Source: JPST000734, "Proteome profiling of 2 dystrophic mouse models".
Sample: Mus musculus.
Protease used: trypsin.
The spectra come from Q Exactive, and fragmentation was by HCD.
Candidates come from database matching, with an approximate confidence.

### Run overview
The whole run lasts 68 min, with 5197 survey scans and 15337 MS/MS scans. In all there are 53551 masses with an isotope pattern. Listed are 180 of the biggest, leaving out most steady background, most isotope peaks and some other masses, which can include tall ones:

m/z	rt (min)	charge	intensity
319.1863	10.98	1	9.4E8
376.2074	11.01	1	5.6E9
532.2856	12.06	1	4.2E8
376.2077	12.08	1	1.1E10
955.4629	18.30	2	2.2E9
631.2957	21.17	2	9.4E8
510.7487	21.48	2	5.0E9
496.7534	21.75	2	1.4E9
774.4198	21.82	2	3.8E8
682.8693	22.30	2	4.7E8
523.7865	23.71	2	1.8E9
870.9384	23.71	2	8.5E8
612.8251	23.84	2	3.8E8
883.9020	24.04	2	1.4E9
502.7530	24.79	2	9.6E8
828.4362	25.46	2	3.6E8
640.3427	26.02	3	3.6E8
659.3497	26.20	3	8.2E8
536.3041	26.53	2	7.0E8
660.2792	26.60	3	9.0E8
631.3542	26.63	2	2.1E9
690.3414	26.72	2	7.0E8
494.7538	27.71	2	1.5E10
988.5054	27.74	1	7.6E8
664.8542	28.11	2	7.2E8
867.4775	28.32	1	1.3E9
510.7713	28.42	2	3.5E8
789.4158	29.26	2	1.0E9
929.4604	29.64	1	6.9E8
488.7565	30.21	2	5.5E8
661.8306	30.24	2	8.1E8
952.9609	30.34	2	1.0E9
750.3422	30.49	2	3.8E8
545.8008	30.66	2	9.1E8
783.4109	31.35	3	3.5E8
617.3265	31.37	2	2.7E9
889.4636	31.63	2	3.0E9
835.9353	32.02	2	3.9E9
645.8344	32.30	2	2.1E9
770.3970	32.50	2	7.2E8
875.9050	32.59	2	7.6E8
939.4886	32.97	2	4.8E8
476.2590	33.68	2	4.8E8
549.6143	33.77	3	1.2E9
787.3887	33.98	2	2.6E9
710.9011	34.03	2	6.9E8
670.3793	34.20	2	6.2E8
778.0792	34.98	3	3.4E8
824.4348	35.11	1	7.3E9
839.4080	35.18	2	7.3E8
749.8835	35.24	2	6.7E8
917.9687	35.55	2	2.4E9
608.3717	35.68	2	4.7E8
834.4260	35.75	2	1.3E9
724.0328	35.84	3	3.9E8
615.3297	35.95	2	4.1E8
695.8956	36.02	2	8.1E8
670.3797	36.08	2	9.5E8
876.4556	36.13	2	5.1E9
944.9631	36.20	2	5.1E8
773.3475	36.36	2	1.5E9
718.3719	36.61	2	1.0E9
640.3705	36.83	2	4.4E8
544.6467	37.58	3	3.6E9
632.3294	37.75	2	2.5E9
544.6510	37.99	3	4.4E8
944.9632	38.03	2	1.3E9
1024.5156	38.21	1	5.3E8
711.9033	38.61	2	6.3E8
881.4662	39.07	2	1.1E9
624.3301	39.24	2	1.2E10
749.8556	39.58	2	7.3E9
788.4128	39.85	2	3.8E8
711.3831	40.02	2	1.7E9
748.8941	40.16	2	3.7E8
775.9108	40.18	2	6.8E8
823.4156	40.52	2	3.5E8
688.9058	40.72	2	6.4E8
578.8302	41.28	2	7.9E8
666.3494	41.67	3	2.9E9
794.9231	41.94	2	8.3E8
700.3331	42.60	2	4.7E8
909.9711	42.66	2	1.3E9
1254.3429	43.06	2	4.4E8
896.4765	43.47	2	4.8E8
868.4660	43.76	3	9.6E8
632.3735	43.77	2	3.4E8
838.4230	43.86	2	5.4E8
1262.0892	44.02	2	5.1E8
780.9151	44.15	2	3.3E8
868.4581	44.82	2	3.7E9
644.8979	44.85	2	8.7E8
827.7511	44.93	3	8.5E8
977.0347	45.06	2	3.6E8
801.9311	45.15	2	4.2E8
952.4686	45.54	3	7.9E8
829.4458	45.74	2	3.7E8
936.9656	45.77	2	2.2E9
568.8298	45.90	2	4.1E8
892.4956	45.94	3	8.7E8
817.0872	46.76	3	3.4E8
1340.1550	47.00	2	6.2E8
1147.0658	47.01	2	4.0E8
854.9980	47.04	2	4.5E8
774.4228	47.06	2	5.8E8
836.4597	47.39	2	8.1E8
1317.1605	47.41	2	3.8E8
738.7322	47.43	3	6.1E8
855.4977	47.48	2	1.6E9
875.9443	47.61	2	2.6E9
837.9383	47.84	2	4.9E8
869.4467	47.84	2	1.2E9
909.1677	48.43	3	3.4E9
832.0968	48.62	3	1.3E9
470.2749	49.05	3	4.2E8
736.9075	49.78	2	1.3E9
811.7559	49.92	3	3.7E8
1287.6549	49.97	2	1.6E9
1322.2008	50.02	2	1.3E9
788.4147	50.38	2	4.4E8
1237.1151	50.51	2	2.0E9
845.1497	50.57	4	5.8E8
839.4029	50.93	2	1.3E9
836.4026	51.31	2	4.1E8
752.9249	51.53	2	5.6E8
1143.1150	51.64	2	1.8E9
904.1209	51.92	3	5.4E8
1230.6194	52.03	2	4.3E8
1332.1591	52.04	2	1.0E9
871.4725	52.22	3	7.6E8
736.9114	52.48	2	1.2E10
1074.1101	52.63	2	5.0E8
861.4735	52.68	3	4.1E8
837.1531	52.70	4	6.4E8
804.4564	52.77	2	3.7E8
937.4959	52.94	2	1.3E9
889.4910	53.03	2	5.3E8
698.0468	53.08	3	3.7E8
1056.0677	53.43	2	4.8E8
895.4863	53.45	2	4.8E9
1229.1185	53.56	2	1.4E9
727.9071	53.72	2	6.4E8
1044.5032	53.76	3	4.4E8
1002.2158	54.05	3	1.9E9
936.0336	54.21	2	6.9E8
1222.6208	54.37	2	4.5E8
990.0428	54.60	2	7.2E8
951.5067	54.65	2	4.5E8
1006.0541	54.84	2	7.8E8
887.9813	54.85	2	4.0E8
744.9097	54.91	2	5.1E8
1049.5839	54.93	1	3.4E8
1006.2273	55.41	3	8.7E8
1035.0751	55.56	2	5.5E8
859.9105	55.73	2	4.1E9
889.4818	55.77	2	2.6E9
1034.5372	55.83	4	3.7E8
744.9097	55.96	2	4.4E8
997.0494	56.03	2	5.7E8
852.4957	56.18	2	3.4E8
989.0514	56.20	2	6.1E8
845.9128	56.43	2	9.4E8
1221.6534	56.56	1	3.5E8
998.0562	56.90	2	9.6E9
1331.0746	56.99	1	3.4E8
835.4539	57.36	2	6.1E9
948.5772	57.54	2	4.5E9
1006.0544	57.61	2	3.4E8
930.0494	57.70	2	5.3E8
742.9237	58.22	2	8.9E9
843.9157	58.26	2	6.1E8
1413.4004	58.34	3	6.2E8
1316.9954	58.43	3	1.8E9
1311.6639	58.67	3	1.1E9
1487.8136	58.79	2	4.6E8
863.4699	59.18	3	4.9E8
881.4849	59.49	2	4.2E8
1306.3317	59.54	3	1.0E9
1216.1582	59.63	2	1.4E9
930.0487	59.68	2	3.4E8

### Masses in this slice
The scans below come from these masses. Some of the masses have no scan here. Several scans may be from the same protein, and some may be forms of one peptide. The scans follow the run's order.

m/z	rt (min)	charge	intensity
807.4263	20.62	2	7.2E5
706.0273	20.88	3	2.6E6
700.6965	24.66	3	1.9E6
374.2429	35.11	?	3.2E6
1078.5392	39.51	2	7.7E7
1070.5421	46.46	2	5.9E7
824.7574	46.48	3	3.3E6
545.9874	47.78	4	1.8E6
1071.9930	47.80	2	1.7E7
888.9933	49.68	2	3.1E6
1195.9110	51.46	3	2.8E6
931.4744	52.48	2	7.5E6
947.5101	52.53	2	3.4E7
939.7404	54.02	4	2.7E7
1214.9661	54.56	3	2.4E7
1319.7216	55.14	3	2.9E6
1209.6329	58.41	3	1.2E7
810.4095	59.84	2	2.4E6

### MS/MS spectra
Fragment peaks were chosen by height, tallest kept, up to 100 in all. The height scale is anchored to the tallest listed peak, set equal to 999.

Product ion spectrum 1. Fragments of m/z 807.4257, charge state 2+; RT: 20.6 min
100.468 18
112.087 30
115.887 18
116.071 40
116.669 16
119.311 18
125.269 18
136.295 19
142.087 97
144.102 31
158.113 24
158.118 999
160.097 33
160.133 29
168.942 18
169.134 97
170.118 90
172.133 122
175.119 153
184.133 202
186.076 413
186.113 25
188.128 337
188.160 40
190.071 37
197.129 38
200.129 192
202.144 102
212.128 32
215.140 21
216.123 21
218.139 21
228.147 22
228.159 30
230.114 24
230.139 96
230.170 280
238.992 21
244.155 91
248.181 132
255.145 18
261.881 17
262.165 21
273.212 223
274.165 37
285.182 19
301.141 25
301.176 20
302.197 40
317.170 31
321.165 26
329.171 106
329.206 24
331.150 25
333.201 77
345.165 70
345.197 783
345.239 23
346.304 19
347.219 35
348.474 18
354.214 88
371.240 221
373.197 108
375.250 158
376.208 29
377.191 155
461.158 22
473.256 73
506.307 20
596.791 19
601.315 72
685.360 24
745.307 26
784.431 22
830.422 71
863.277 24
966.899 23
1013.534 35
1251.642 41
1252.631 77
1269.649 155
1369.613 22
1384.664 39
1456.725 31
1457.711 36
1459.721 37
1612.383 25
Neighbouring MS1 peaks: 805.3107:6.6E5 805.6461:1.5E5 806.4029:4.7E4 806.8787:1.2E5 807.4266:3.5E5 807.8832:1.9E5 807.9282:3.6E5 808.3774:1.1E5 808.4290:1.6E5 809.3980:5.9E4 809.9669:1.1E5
Putative IDs: {"(tmt)-N(deam)QQTQVQGEPVR": "firm"}
From: Isoform 3 of Titin (Ttn, A2ASS6-3)
Ion assignments:
112.087	R-NH3 immonium
175.119	y1
230.170	intact tag
345.197	b1
354.214	y3-NH3
371.240	y3
473.256	b2
601.315	b3
685.360	y6
784.431	y7
830.422	b5
1013.534	y9
1251.642	y11-H2O
1252.631	y11-NH3
1269.649	y11

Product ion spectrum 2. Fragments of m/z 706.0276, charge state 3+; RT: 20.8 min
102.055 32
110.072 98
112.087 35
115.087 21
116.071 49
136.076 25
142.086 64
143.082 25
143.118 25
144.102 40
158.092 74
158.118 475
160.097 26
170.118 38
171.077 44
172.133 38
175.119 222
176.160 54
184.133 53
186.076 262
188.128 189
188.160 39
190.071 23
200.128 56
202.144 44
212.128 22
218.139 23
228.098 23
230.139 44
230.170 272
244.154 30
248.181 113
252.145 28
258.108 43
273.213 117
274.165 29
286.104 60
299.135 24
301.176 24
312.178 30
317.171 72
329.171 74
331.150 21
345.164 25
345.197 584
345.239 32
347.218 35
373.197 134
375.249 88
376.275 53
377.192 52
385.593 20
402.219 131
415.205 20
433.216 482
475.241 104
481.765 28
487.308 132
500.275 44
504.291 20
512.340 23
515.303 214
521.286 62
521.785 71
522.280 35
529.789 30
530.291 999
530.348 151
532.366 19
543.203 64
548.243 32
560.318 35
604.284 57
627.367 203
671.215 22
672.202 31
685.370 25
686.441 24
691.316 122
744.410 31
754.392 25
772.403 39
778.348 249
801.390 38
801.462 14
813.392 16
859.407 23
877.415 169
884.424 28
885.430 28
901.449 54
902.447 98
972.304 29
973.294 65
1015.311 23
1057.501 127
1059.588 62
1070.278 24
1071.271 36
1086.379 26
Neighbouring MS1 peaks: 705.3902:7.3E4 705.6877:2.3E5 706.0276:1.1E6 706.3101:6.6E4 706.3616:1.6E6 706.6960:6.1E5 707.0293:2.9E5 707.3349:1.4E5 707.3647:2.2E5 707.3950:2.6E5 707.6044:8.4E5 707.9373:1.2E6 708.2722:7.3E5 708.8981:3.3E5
Putative IDs: {"(tmt)-DGIP(ox)GSP(ox)GDPGK(tmt)DGGSGR": "fair"}
From: Collagen alpha-3(VI) chain (Col6a3, E9PWQ3), if the peptide is right
Ion assignments:
112.087	R-NH3 immonium
158.092	y1-NH3
175.119	y1
230.170	intact tag
258.108	internal-P(ox)GS
286.104	internal-P(ox)GD
345.197	b1
402.219	b2
415.205	y5-H2O
433.216	y5
481.765	y8²⁺
487.308	a3
512.340	internal-PGK(tmt)
515.303	b3
521.286	y9-H2O²⁺
521.785	y9-H2O²⁺ isotope
530.291	y9²⁺
543.203	internal-P(ox)GSP(ox)GD
548.243	y6
627.367	internal-DPGK(tmt)
685.370	b5
744.410	a6
754.392	b6-H2O
772.403	b6
801.390	y15²⁺
1057.501	b9

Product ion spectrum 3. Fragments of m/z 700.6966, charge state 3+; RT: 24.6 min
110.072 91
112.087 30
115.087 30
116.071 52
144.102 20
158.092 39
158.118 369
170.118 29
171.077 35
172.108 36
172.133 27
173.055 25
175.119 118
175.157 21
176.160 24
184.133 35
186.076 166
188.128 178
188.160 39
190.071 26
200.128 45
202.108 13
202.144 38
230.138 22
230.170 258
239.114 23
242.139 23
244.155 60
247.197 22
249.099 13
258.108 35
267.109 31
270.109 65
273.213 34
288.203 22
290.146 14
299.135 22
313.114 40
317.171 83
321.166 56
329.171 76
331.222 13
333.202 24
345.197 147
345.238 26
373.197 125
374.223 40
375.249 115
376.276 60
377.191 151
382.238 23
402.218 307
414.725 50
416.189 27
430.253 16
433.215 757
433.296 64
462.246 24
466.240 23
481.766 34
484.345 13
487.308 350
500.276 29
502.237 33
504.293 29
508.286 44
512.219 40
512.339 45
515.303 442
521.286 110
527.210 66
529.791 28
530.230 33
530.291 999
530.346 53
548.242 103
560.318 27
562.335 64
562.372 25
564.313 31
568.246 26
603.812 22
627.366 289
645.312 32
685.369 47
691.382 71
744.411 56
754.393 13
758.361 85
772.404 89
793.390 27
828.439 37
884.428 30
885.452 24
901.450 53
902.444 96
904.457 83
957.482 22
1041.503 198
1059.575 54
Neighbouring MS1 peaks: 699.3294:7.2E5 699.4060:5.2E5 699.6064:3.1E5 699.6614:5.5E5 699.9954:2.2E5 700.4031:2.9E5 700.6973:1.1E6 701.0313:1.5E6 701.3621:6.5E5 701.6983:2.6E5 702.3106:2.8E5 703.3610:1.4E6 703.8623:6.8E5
Putative IDs: {"(tmt)-DGIP(ox)GSPGDPGK(tmt)DGGSGR": "fair"}
From: Collagen alpha-3(VI) chain (Col6a3, E9PWQ3), if the peptide is right
Ion assignments:
112.087	R-NH3 immonium
158.092	y1-NH3
171.077	internal-P(ox)G
173.055	internal-GD
175.119	y1
230.170	intact tag
258.108	internal-P(ox)GS
270.109	internal-PGD
299.135	internal-GSPG
345.197	b1
374.223	a2
402.218	b2
416.189	y5-NH3
433.215	y5
481.766	y8²⁺
487.308	a3
512.339	internal-PGK(tmt)
515.303	b3
521.286	y9-H2O²⁺
527.210	internal-P(ox)GSPGD
530.230	y6-H2O
530.291	y9²⁺
548.242	y6
627.366	internal-DPGK(tmt)
685.369	b5
744.411	a6
754.393	b6-H2O
772.404	b6
793.390	y15²⁺
1041.503	b9
1059.575	y9

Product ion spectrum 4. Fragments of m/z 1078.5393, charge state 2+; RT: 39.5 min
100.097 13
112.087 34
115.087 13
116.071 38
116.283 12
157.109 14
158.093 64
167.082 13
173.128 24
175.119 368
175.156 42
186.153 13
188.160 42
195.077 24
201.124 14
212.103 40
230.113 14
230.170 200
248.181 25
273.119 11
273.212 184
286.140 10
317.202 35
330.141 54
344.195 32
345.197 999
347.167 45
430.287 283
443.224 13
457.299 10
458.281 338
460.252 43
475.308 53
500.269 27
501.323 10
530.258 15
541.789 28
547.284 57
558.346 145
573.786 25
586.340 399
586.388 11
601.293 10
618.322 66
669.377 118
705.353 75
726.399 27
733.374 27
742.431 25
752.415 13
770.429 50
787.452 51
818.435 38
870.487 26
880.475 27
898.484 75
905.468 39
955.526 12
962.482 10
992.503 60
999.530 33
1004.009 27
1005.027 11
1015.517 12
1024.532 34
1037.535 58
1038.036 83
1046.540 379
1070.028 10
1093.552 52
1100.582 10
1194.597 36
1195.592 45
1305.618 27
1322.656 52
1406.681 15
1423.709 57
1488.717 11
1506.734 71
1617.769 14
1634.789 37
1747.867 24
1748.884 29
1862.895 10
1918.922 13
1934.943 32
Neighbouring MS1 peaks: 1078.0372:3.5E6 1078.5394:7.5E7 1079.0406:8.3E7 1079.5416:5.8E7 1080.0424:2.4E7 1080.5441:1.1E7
Putative IDs: {"(tmt)-DIQM(ox)TQTTSSLSASLGDR": "firm"}
From: Ig kappa chain V-V region MOPC 173 (P01643)
Ion assignments:
112.087	R-NH3 immonium
157.109	y1-H2O
158.093	y1-NH3
173.128	internal-SL-CO
175.119	y1
201.124	internal-SL
212.103	internal-TQ-H2O
230.113	internal-TQ
230.170	intact tag
273.119	y2-NH3
286.140	internal-LGD
317.202	a1
330.141	y3-NH3
345.197	b1
347.167	y3
430.287	a2
443.224	y4-NH3
458.281	b2
460.252	y4
530.258	y5-NH3
547.284	y5
558.346	a3
586.340	b3
601.293	y6-NH3
618.322	y6
669.377	b4-CH4SO
705.353	y7
733.374	b4
770.429	b5-CH4SO
818.435	y8
898.484	b6-CH4SO
905.468	y9
962.482	b6
992.503	y10
999.530	b7-CH4SO
1046.540	precursor-CH4SO²⁺
1070.028	precursor-NH3²⁺
1093.552	y11
1100.582	b8-CH4SO
1194.597	y12
1195.592	y12 isotope
1305.618	y13-NH3
1322.656	y13
1406.681	y14-NH3
1423.709	y14
1506.734	y15-CH4SO
1634.789	y16-CH4SO

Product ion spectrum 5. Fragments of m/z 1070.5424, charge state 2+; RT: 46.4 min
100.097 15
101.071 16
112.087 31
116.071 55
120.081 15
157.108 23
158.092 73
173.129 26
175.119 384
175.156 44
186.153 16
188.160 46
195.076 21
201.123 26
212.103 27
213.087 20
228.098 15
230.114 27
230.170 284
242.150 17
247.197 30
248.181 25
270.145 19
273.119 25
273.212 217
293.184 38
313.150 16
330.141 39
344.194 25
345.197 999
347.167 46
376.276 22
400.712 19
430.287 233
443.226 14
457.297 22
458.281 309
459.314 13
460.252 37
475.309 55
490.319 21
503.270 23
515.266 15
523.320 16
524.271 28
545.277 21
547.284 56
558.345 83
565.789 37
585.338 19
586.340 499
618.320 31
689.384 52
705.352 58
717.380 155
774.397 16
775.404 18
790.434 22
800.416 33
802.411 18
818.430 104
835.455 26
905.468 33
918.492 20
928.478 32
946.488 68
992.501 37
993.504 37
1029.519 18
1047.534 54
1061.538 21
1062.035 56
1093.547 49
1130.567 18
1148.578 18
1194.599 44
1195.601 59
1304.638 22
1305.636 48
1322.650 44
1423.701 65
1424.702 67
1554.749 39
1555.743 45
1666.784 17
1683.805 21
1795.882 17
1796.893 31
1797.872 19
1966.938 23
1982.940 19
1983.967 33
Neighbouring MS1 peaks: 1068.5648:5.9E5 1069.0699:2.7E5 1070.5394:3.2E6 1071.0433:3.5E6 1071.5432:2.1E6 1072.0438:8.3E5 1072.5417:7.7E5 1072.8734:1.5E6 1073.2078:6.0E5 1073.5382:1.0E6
Relative to scan 4, the neutral mass is about 15.99 Da lighter. Shared peaks include scan 4's y5, y6, y7, y9, y10, y11, y12 and y14. Shifted by that mass: that scan's b4 to 717.380, b6 to 946.488.
Putative IDs: {"(tmt)-DIQMTQTTSSLSASLGDR": "firm"}
From: Ig kappa chain V-V region MOPC 173 (P01643)
Ion assignments:
101.071	Q immonium
112.087	R-NH3 immonium
157.108	y1-H2O
158.092	y1-NH3
173.129	internal-SL-CO
175.119	y1
201.123	internal-SL
212.103	internal-TQ-H2O
230.114	internal-TQ
230.170	intact tag
242.150	internal-IQ
273.119	y2-NH3
330.141	y3-NH3
345.197	b1
347.167	y3
430.287	a2
443.226	y4-NH3
458.281	b2
460.252	y4
547.284	y5
558.345	a3
586.340	b3
618.320	y6
689.384	a4
705.352	y7
717.380	b4
790.434	a5
800.416	b5-H2O
818.430	b5
905.468	y9
918.492	a6
928.478	b6-H2O
946.488	b6
992.501	y10
993.504	y10 isotope
1029.519	b7-H2O
1047.534	b7
1061.538	precursor-H2O²⁺
1062.035	precursor-NH3²⁺
1093.547	y11
1130.567	b8-H2O
1148.578	b8
1194.599	y12
1195.601	y12 isotope
1304.638	b10-H2O
1322.650	b10
1423.701	y14
1424.702	y14 isotope
1554.749	y15
1555.743	y15 isotope
1795.882	y17
1796.893	y17 isotope

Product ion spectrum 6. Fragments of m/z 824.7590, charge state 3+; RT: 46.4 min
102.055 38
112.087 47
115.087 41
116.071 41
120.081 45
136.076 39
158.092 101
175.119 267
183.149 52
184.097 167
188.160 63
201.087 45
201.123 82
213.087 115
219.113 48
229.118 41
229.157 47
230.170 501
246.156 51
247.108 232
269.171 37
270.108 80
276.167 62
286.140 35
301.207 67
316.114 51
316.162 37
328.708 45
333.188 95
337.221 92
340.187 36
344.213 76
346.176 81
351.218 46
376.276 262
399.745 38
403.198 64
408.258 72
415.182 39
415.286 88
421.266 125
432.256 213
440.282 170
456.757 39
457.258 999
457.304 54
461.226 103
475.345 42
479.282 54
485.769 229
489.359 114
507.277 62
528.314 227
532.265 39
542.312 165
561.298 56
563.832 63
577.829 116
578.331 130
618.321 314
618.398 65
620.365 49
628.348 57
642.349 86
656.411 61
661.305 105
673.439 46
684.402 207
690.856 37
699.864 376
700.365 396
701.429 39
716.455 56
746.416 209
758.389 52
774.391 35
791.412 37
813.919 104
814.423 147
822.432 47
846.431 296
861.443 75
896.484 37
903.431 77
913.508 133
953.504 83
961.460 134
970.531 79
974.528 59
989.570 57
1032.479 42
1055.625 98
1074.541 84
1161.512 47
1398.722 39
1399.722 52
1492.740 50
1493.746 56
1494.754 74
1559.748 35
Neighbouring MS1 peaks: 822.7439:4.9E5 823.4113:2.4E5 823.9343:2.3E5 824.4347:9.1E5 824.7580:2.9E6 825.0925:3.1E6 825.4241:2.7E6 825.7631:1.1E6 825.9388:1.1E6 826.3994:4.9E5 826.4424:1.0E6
Putative IDs: {"(tmt)-ARPFPDGLAEDIDK(succ)GEVSAR": "good"}
From: Elongation factor 2 (Eef2, P58252)
Ion assignments:
102.055	E immonium
112.087	R-NH3 immonium
120.081	F immonium
158.092	y1-NH3
175.119	y1
201.087	internal-AE
201.123	internal-DI-CO
213.087	internal-PD
229.118	internal-DI
229.157	b2²⁺
230.170	intact tag
246.156	y2
269.171	b3-NH3²⁺
270.108	internal-PDG
286.140	internal-K(succ)G
301.207	b1
316.114	internal-AED
316.162	y3-NH3
333.188	y3
351.218	b4²⁺
399.745	b5²⁺
415.182	internal-K(succ)GE
432.256	y4
440.282	b2-NH3
457.258	b6²⁺
457.304	b2
485.769	b7²⁺
542.312	b8²⁺
561.298	y5
577.829	b9²⁺
578.331	b9²⁺ isotope
618.321	y6
642.349	b10²⁺
673.439	a4
684.402	b4-NH3
690.856	b11-H2O²⁺
699.864	b11²⁺
700.365	b11²⁺ isotope
701.429	b4
813.919	b13²⁺
814.423	b13²⁺ isotope
846.431	y7
896.484	b6-NH3
913.508	b6
953.504	b7-NH3
961.460	y8
970.531	b7
1074.541	y9
1398.722	b11
1399.722	b11 isotope
1559.748	y14

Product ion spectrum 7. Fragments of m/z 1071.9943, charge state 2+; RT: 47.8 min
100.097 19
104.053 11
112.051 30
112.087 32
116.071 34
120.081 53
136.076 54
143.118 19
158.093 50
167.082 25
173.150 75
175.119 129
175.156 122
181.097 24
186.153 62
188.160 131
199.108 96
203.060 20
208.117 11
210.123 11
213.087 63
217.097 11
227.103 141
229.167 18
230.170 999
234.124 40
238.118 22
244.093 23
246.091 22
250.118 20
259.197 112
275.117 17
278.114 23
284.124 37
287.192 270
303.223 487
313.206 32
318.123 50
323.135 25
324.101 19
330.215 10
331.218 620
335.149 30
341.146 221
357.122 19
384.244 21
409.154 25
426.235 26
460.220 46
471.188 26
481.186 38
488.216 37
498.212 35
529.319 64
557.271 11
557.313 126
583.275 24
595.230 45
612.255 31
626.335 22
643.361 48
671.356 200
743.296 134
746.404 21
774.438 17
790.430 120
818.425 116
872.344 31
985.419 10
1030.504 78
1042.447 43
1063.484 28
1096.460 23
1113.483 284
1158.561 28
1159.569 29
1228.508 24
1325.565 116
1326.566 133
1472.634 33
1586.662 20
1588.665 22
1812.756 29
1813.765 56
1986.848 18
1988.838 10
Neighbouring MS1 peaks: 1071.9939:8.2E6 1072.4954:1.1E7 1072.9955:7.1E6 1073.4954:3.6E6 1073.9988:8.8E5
Putative IDs: {"(tmt)-TPENFPDAGLEMNYC(cam)R": "firm"}
From: Plasminogen (Plg, P20918)
Ion assignments:
104.053	M immonium
112.087	R-NH3 immonium
120.081	F immonium
136.076	Y immonium
158.093	y1-NH3
175.119	y1
199.108	internal-PE-CO
213.087	internal-PD
227.103	internal-PE
230.170	intact tag
244.093	internal-EN
246.091	internal-MN
250.118	internal-NY-CO
278.114	internal-NY
284.124	internal-PDA
303.223	a1
318.123	y2-NH3
323.135	internal-PEN-H2O
324.101	internal-YC(cam)
331.218	b1
335.149	y2
341.146	internal-PEN
409.154	internal-MNY
481.186	y3-NH3
488.216	internal-PENF
498.212	y3
529.319	a3
557.313	b3
583.275	internal-PDAGLE
595.230	y4-NH3
612.255	y4
643.361	a4
671.356	b4
743.296	y5
790.430	a5
818.425	b5
872.344	y6
985.419	y7
1030.504	b7
1042.447	y8
1063.484	precursor-NH3²⁺
1096.460	y9-NH3
1113.483	y9
1158.561	b9
1159.569	b9 isotope
1228.508	y10
1325.565	y11
1326.566	y11 isotope
1472.634	y12
1586.662	y13
1812.756	y15
1813.765	y15 isotope

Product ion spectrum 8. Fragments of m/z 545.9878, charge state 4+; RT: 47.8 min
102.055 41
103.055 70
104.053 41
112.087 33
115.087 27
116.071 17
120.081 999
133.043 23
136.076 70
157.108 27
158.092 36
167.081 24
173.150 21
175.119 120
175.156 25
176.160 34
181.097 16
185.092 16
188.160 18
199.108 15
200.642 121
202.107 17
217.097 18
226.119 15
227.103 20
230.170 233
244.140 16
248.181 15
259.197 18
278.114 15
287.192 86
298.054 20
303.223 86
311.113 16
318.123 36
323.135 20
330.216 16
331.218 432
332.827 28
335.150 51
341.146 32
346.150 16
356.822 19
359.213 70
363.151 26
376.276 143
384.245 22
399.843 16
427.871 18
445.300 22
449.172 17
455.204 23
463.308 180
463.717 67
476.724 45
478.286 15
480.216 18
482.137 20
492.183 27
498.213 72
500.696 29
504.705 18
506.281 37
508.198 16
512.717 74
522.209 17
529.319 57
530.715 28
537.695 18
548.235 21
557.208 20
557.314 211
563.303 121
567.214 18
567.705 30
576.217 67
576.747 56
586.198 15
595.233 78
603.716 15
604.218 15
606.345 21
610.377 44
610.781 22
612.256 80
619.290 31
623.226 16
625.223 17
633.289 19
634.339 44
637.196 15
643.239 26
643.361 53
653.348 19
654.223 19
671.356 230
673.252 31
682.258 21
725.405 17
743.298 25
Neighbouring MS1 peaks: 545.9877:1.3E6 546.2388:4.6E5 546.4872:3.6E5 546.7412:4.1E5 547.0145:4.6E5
Compared with scan 7, this peptide measures about 37.95 Da heavier. Recurring here: scan 7's b1, b3, b4, y1, y2, y3, y4 and y5.
Putative IDs: {"(tmt)-TPENFPDAGLEMNYC(cam)R + a calcium ion in place of two protons (+37.947 Da) (site open)": "good"}
From: Plasminogen (Plg, P20918)
Ion assignments:
102.055	E immonium
104.053	M immonium
112.087	R-NH3 immonium
120.081	F immonium
133.043	C(cam) immonium
136.076	Y immonium
157.108	y1-H2O
158.092	y1-NH3
175.119	y1
199.108	internal-PE-CO
227.103	internal-PE
230.170	intact tag
278.114	internal-NY
303.223	a1
318.123	y2-NH3
323.135	internal-PEN-H2O
331.218	b1
335.150	y2
341.146	internal-PEN
498.213	y3
529.319	a3
557.314	b3
567.214	y9-H2O²⁺
567.705	y9-NH3²⁺
576.217	y9²⁺
595.233	y4-NH3
612.256	y4
625.223	y10-NH3²⁺
643.361	a4
653.348	b4-H2O
671.356	b4
673.252	y11-H2O²⁺
682.258	y11²⁺
743.298	y5

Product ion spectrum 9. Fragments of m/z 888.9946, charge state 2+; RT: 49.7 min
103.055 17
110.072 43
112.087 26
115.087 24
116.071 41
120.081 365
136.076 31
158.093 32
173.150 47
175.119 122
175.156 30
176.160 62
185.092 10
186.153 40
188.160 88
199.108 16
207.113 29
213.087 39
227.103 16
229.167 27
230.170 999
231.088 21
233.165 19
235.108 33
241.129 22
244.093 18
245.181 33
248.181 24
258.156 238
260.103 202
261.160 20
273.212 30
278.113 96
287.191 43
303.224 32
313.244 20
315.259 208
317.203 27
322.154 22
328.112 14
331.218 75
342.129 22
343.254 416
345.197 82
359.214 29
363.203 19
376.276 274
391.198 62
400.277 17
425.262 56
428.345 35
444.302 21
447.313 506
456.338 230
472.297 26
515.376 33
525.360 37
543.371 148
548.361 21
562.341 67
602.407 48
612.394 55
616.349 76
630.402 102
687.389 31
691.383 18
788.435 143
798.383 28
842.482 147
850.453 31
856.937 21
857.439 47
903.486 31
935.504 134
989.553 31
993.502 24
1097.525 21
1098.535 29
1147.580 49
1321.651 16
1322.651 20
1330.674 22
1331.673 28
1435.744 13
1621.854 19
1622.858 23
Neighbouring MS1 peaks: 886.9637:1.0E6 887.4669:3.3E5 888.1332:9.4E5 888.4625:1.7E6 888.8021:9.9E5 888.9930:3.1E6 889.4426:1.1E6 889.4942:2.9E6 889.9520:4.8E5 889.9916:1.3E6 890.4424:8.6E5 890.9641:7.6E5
Putative IDs: {"(tmt)-LLSSPDFPEDAK(tmt)": "firm"}
From: Alanine aminotransferase 1 (Gpt, Q8QZR5)
Ion assignments:
120.081	F immonium
185.092	internal-SP
199.108	internal-PE-CO
213.087	internal-PD
227.103	internal-PE
230.170	intact tag
315.259	a1
342.129	internal-PED
343.254	b1
376.276	y1
428.345	a2
447.313	y2
456.338	b2
515.376	a3
525.360	b3-H2O
543.371	b3
562.341	y3
602.407	a4
612.394	b4-H2O
630.402	b4
691.383	y4
788.435	y5
842.482	b6
935.504	y6
989.553	b7
1147.580	y8
1321.651	y10
1322.651	y10 isotope
1330.674	b10
1331.673	b10 isotope

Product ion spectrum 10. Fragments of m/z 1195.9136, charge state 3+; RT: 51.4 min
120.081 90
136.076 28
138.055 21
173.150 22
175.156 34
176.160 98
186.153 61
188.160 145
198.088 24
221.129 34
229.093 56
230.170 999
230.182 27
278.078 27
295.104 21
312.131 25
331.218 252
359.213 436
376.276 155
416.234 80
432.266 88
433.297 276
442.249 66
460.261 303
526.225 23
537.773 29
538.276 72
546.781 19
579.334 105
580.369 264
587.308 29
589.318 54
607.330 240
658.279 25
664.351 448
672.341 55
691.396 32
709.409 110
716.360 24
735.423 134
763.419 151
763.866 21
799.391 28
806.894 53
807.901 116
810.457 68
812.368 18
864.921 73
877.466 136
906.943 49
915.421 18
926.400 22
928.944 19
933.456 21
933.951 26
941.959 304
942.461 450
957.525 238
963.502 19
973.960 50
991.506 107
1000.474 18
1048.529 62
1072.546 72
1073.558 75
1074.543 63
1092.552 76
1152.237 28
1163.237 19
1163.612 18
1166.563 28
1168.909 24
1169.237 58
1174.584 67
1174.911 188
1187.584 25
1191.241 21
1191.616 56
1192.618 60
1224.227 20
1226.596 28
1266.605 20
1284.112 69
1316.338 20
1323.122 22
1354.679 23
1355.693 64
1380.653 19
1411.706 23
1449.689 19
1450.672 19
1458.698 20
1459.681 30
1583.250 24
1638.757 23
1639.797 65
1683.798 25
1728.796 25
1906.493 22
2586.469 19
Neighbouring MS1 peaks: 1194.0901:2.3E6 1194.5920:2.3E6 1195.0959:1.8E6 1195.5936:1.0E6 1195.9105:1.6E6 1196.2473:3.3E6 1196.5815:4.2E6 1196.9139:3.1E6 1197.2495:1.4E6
Putative IDs: {"(tmt)-ETFGVNNTVYGIDAM(ox)NPSSRDDFTEFGK(tmt)": "firm"}
From: Eukaryotic translation initiation factor 3 subunit J-A (Eif3j1, Q3UGC7) (or a close relative)
Ion assignments:
120.081	F immonium
136.076	Y immonium
229.093	internal-NN
230.170	intact tag
331.218	a1
359.213	b1
376.276	y1
432.266	a2
433.297	y2
442.249	b2-H2O
460.261	b2
579.334	a3
580.369	y3
589.318	b3-H2O
607.330	b3
658.279	internal-PSSRDD
664.351	b4
672.341	y9²⁺
691.396	y4-H2O
709.409	y4
735.423	a5
763.419	b5
799.391	y12-NH3²⁺
807.901	y12²⁺
810.457	y5
864.921	y13²⁺
877.466	b6
941.959	y15-CH4SO²⁺
942.461	y15-CH4SO²⁺ isotope
957.525	y6
973.960	y15²⁺
991.506	b7
1072.546	y7
1073.558	y7 isotope
1074.543	b8-H2O
1092.552	b8
1174.584	b9-NH3
1187.584	y8
1191.616	b9
1192.618	b9 isotope
1354.679	b10
1411.706	b11

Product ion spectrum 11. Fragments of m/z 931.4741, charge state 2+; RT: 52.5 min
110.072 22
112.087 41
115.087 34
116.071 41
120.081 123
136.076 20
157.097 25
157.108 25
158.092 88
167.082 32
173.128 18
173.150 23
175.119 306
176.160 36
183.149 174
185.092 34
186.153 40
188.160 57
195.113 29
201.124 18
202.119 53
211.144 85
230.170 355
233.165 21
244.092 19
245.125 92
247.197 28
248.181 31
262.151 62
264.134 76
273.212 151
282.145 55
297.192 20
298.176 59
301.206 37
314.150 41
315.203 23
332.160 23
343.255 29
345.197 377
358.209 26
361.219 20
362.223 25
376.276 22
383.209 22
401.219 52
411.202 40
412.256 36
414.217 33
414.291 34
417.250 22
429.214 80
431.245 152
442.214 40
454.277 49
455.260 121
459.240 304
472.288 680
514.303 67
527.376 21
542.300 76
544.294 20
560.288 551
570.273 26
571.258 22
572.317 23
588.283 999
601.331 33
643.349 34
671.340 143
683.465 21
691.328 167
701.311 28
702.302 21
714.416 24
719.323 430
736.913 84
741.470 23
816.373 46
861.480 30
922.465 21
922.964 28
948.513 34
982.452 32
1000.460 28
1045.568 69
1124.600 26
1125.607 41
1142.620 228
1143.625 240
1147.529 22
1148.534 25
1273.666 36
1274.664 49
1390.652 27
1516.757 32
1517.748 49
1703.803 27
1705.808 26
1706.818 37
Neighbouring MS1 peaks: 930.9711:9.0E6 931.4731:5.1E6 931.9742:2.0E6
Putative IDs: {"(tmt)-DNEMPPSFIEPLSR via the M+1 peak": "firm"}
From: Isoform 3 of Titin (Ttn, A2ASS6-3) (or a close relative)
Ion assignments:
112.087	R-NH3 immonium
120.081	F immonium
157.097	internal-PS-CO
157.108	y1-H2O
158.092	y1-NH3
167.082	internal-PS-H2O
173.128	internal-LS-CO
175.119	y1
183.149	internal-PL-CO
185.092	internal-PS
195.113	internal-PP
201.124	internal-LS
211.144	internal-PL
230.170	intact tag
244.092	internal-NE
245.125	y2-NH3
262.151	y2
264.134	internal-PPS-H2O
282.145	internal-PPS
298.176	internal-PLS
314.150	internal-PSF-H2O
332.160	internal-PSF
345.197	b1
358.209	y3-NH3
429.214	internal-PPSF
431.245	y7²⁺
442.214	b2-NH3
454.277	y4-H2O
455.260	y4-NH3
459.240	b2
472.288	y4
542.300	internal-PPSFI
560.288	a3
570.273	b3-H2O
571.258	b3-NH3
588.283	b3
601.331	y5
671.340	internal-PPSFIE
691.328	a4
701.311	b4-H2O
702.302	b4-NH3
714.416	y6
719.323	b4
816.373	b5
861.480	y7
922.465	precursor-NH3²⁺
922.964	precursor-NH3²⁺ isotope
948.513	y8
982.452	b7-H2O
1000.460	b7
1045.568	y9
1124.600	y10-H2O
1125.607	y10-H2O isotope
1142.620	y10
1143.625	y10 isotope
1147.529	b8
1148.534	b8 isotope
1273.666	y11
1274.664	y11 isotope
1516.757	y13
1517.748	y13 isotope

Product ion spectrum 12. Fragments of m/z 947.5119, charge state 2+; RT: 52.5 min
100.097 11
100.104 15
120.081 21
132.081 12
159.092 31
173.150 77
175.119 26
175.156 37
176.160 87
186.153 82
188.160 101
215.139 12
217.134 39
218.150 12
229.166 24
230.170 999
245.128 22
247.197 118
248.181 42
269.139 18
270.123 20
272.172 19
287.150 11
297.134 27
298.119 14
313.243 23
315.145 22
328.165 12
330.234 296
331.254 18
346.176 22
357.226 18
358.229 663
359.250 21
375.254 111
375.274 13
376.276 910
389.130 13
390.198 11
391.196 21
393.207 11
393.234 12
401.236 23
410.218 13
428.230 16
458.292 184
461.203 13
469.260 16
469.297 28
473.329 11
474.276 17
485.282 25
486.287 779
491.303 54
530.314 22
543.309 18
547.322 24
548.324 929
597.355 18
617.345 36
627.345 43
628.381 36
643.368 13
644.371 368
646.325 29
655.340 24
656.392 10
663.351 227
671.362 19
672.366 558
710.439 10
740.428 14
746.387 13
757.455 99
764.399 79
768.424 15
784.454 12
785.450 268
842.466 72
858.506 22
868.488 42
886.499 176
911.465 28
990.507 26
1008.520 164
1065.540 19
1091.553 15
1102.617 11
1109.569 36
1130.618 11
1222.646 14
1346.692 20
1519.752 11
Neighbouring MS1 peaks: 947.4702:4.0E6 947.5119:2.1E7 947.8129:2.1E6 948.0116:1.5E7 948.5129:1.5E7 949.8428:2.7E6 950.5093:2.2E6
Putative IDs: {"(tmt)-QQWITPFTN(deam)GDK(tmt)": "firm"}
From: Short-chain specific acyl-CoA dehydrogenase, mitochondrial (Acads, Q07417)
Ion assignments:
120.081	F immonium
159.092	W immonium
215.139	internal-IT
217.134	internal-PF-CO
230.170	intact tag
245.128	internal-PF
287.150	internal-QW-CO
315.145	internal-QW
328.165	internal-TPF-H2O
330.234	a1
346.176	internal-TPF
358.229	b1
359.250	y1-NH3
376.276	y1
389.130	internal-TN(deam)GD
428.230	internal-QWI
458.292	a2
461.203	internal-PFTN(deam)
469.260	b2-NH3
474.276	y2-NH3
486.287	b2
491.303	y2
530.314	y3-H2O
548.324	y3
644.371	a3
646.325	y4-NH3
655.340	b3-NH3
663.351	y4
672.366	b3
746.387	y5-H2O
757.455	a4
764.399	y5
768.424	b4-NH3
785.450	b4
858.506	a5
868.488	b5-H2O
886.499	b5
911.465	y6
990.507	y7-H2O
1008.520	y7
1091.553	y8-H2O
1102.617	a7
1109.569	y8
1130.618	b7
1222.646	y9
1346.692	b9
1519.752	y11-NH3

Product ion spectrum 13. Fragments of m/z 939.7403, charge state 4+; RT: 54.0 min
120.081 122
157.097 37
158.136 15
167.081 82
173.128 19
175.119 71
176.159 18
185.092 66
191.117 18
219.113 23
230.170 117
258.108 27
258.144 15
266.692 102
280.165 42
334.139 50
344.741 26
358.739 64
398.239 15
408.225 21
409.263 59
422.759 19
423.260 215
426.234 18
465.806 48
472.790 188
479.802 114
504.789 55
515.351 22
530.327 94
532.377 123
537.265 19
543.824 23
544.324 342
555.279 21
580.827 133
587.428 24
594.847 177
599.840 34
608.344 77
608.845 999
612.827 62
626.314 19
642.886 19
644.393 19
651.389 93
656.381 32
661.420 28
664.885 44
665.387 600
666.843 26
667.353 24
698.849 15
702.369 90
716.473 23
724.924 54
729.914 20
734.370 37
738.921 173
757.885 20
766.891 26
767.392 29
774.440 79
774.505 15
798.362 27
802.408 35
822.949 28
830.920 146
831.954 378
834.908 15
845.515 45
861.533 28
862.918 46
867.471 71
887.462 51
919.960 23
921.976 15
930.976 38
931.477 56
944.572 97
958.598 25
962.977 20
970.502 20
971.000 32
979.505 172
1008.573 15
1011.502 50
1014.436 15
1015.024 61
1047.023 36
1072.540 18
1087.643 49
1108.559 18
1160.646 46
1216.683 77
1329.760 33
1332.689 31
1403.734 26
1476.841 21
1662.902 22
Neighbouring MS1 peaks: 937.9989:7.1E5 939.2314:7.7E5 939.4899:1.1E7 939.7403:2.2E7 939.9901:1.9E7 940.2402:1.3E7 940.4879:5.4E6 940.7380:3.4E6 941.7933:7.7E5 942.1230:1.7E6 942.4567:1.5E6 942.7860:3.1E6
Putative IDs: {"(tmt)-K(tmt)EELEELFADAPSLGAEAGDTDM(ox)SIEK(tmt)R via the M+1 peak": "firm"}
From: Spectrin beta chain, erythrocytic (Sptb, P15508)
Ion assignments:
120.081	F immonium
157.097	internal-PS-CO
167.081	internal-PS-H2O
175.119	y1
185.092	internal-PS
191.117	internal-FA-CO
219.113	internal-FA
230.170	intact tag
258.108	internal-ADA
258.144	internal-SLG
266.692	y2²⁺
334.139	internal-FAD
358.739	b2²⁺
422.759	y5-NH3²⁺
423.260	b3²⁺
426.234	internal-PSLGA
472.790	y6-CH4SO²⁺
479.802	b4²⁺
504.789	y6²⁺
515.351	y2-NH3
532.377	y2
544.324	b5²⁺
555.279	internal-PSLGAE
580.827	y8-CH4SO²⁺
587.428	b1
599.840	b6-H2O²⁺
608.845	b6²⁺
612.827	y8²⁺
644.393	y3-NH3
656.381	b7-H2O²⁺
661.420	y3
665.387	b7²⁺
698.849	y10²⁺
702.369	y11-CH4SO²⁺
716.473	b2
729.914	b8-H2O²⁺
734.370	y11²⁺
738.921	b8²⁺
774.440	b9²⁺
774.505	y4
822.949	b10-H2O²⁺
830.920	y14-CH4SO²⁺
831.954	b10²⁺
845.515	b3
861.533	y5
862.918	y14²⁺
867.471	b11²⁺
930.976	y16-CH4SO²⁺
931.477	y16-CH4SO²⁺ isotope
944.572	y6-CH4SO
958.598	b4
962.977	y16²⁺
979.505	y17-CH4SO²⁺
1008.573	y6
1011.502	y17²⁺
1015.024	y18-CH4SO²⁺
1047.023	y18²⁺
1087.643	b5
1160.646	y8-CH4SO
1216.683	b6
1329.760	b7
1332.689	y10-CH4SO
1403.734	y11-CH4SO
1476.841	b8
1662.902	b10

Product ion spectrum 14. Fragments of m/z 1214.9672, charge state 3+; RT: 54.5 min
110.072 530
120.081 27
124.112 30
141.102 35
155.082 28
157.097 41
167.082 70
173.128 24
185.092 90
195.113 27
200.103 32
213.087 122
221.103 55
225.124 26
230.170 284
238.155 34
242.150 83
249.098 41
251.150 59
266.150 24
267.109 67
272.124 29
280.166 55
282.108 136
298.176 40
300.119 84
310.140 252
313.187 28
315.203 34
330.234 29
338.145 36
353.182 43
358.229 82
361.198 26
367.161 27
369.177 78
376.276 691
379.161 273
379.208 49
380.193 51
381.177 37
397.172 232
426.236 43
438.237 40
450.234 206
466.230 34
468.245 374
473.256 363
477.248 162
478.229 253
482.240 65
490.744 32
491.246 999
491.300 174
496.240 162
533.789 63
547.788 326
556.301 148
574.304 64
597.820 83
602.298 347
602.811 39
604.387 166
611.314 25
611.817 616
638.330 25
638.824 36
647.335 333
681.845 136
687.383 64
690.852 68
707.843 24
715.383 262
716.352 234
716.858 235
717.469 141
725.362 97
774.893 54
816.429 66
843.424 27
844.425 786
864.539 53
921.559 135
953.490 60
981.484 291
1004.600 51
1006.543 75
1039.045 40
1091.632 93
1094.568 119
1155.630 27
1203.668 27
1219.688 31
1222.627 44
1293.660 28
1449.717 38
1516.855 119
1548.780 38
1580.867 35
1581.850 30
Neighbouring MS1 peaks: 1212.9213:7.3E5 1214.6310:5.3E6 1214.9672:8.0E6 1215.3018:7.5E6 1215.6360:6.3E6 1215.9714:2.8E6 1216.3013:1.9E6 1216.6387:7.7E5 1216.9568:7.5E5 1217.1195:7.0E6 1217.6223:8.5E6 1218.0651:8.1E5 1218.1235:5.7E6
Putative IDs: {"(tmt)-QDEIEHLQASSVPPDSVPSLQSM(ox)GFLLDK(tmt) via the M+1 peak": "good"}
From: Pre-B-cell leukemia transcription factor-interacting protein 1 (Pbxip1, Q3TVI8)
Ion assignments:
110.072	H immonium
120.081	F immonium
157.097	internal-PS-CO
167.082	internal-PS-H2O
185.092	internal-PS
195.113	internal-PP
200.103	internal-QA
213.087	internal-PD
230.170	intact tag
242.150	internal-LQ
249.098	internal-EH-H2O
251.150	internal-HL
267.109	internal-EH
280.166	internal-PSL-H2O
282.108	internal-PDS-H2O
298.176	internal-PSL
300.119	internal-PDS
310.140	internal-PPD
313.187	internal-LQA
330.234	a1
358.229	b1
376.276	y1
379.208	internal-HLQ
380.193	internal-IEH
397.172	internal-PPDS
426.236	internal-PSLQ
473.256	b2
482.240	b6-H2O²⁺
491.246	b6²⁺
491.300	y2
496.240	internal-PPDSV
547.788	b7²⁺
574.304	a3
602.298	b3
602.811	b8-H2O²⁺
604.387	y3
611.817	b8²⁺
638.330	b9-H2O²⁺
638.824	b9-NH3²⁺
647.335	b9²⁺
681.845	b10-H2O²⁺
687.383	a4
690.852	b10²⁺
715.383	b4
717.469	y4
725.362	b11-H2O²⁺
774.893	b12-H2O²⁺
816.429	a5
844.425	b5
864.539	y5
921.559	y6
953.490	a6
981.484	b6
1004.600	y7-CH4SO
1091.632	y8-CH4SO
1094.568	b7
1155.630	y8
1219.688	y9-CH4SO
1222.627	b8
1293.660	b9
1449.717	b11-H2O
1516.855	y12-CH4SO
1548.780	b12-H2O
1580.867	y12

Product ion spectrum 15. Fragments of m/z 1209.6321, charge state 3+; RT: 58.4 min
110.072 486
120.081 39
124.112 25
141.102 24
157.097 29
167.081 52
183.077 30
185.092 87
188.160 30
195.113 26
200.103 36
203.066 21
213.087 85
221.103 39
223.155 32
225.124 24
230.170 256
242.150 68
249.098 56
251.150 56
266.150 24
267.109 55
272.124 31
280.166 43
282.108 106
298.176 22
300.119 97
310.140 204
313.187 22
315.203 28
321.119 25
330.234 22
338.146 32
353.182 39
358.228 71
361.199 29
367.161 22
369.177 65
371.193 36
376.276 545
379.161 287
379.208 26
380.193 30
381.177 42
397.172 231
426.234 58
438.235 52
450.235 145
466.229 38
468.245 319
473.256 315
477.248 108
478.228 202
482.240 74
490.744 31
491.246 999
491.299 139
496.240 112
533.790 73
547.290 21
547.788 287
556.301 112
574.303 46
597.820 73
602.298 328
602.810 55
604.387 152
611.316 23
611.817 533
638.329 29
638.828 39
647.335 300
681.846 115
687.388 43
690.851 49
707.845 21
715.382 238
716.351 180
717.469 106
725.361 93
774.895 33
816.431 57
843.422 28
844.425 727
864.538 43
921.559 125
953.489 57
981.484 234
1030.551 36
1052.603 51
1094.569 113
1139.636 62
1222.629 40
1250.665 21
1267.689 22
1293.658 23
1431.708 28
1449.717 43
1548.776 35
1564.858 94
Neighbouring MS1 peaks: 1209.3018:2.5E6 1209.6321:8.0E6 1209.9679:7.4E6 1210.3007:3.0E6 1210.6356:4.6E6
Putative IDs: {"(tmt)-QDEIEHLQASSVPPDSVPSLQSMGFLLDK(tmt) via the M+1 peak": "firm"}
From: Pre-B-cell leukemia transcription factor-interacting protein 1 (Pbxip1, Q3TVI8)
Ion assignments:
110.072	H immonium
120.081	F immonium
157.097	internal-PS-CO
167.081	internal-PS-H2O
185.092	internal-PS
195.113	internal-PP
200.103	internal-QA
203.066	internal-DS
213.087	internal-PD
223.155	internal-HL-CO
230.170	intact tag
242.150	internal-LQ
249.098	internal-EH-H2O
251.150	internal-HL
267.109	internal-EH
280.166	internal-PSL-H2O
282.108	internal-PDS-H2O
298.176	internal-PSL
300.119	internal-PDS
310.140	internal-PPD
313.187	internal-LQA
330.234	a1
358.228	b1
371.193	internal-SSVP
376.276	y1
379.208	internal-HLQ
380.193	internal-IEH
397.172	internal-PPDS
426.234	internal-PSLQ
473.256	b2
482.240	b6-H2O²⁺
491.246	b6²⁺
491.299	y2
496.240	internal-PPDSV
547.788	b7²⁺
574.303	a3
602.298	b3
602.810	b8-H2O²⁺
604.387	y3
611.817	b8²⁺
638.329	b9-H2O²⁺
638.828	b9-NH3²⁺
647.335	b9²⁺
681.846	b10-H2O²⁺
687.388	a4
690.851	b10²⁺
715.382	b4
717.469	y4
725.361	b11-H2O²⁺
774.895	b12-H2O²⁺
816.431	a5
844.425	b5
864.538	y5
921.559	y6
953.489	a6
981.484	b6
1030.551	y17²⁺
1052.603	y7
1094.569	b7
1139.636	y8
1222.629	b8
1250.665	y9-NH3
1267.689	y9
1293.658	b9
1449.717	b11-H2O
1548.776	b12-H2O
1564.858	y12

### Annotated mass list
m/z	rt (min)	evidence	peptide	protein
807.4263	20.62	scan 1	(tmt)-N(deam)QQTQVQGEPVR	Ttn
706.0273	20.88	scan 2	(tmt)-DGIP(ox)GSP(ox)GDPGK(tmt)DGGSGR (uncertain)	Col6a3, if the peptide is right
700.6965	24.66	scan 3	(tmt)-DGIP(ox)GSPGDPGK(tmt)DGGSGR (uncertain)	Col6a3, if the peptide is right
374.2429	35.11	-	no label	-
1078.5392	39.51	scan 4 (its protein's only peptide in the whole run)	(tmt)-DIQM(ox)TQTTSSLSASLGDR	Ig kappa chain V-V region MOPC 173 (P01643) (rests on one peptide)
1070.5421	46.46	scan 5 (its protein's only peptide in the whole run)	(tmt)-DIQMTQTTSSLSASLGDR	Ig kappa chain V-V region MOPC 173 (P01643) (rests on one peptide)
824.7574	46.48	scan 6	(tmt)-ARPFPDGLAEDIDK(succ)GEVSAR	Eef2
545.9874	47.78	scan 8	(tmt)-TPENFPDAGLEMNYC(cam)R plus a calcium ion in place of two protons (+37.947 Da), site not determined	Plg
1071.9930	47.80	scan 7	(tmt)-TPENFPDAGLEMNYC(cam)R	Plg
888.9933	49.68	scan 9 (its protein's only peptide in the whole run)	(tmt)-LLSSPDFPEDAK(tmt)	Gpt (rests on one peptide)
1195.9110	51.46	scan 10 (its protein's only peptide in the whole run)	(tmt)-ETFGVNNTVYGIDAM(ox)NPSSRDDFTEFGK(tmt)	Eif3j1 (or a close relative) (rests on one peptide)
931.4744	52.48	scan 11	(tmt)-DNEMPPSFIEPLSR via the M+1 peak	Ttn (or a close relative)
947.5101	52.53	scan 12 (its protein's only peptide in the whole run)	(tmt)-QQWITPFTN(deam)GDK(tmt)	Acads (rests on one peptide)
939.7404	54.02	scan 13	(tmt)-K(tmt)EELEELFADAPSLGAEAGDTDM(ox)SIEK(tmt)R via the M+1 peak	Sptb
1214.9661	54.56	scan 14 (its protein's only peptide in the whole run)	(tmt)-QDEIEHLQASSVPPDSVPSLQSM(ox)GFLLDK(tmt) via the M+1 peak	Pbxip1 (rests on one peptide)
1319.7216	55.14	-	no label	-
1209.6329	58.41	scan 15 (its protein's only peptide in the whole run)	(tmt)-QDEIEHLQASSVPPDSVPSLQSMGFLLDK(tmt) via the M+1 peak	Pbxip1 (rests on one peptide)
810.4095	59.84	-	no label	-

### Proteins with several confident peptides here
- Scans 1 and 11: 2 peptides of Isoform 3 of Titin (Ttn, A2ASS6-3). These scans cover residues 4228-4239 and 5082-5095 of its 5508 residues. 1 of the peptides could also come from a close relative.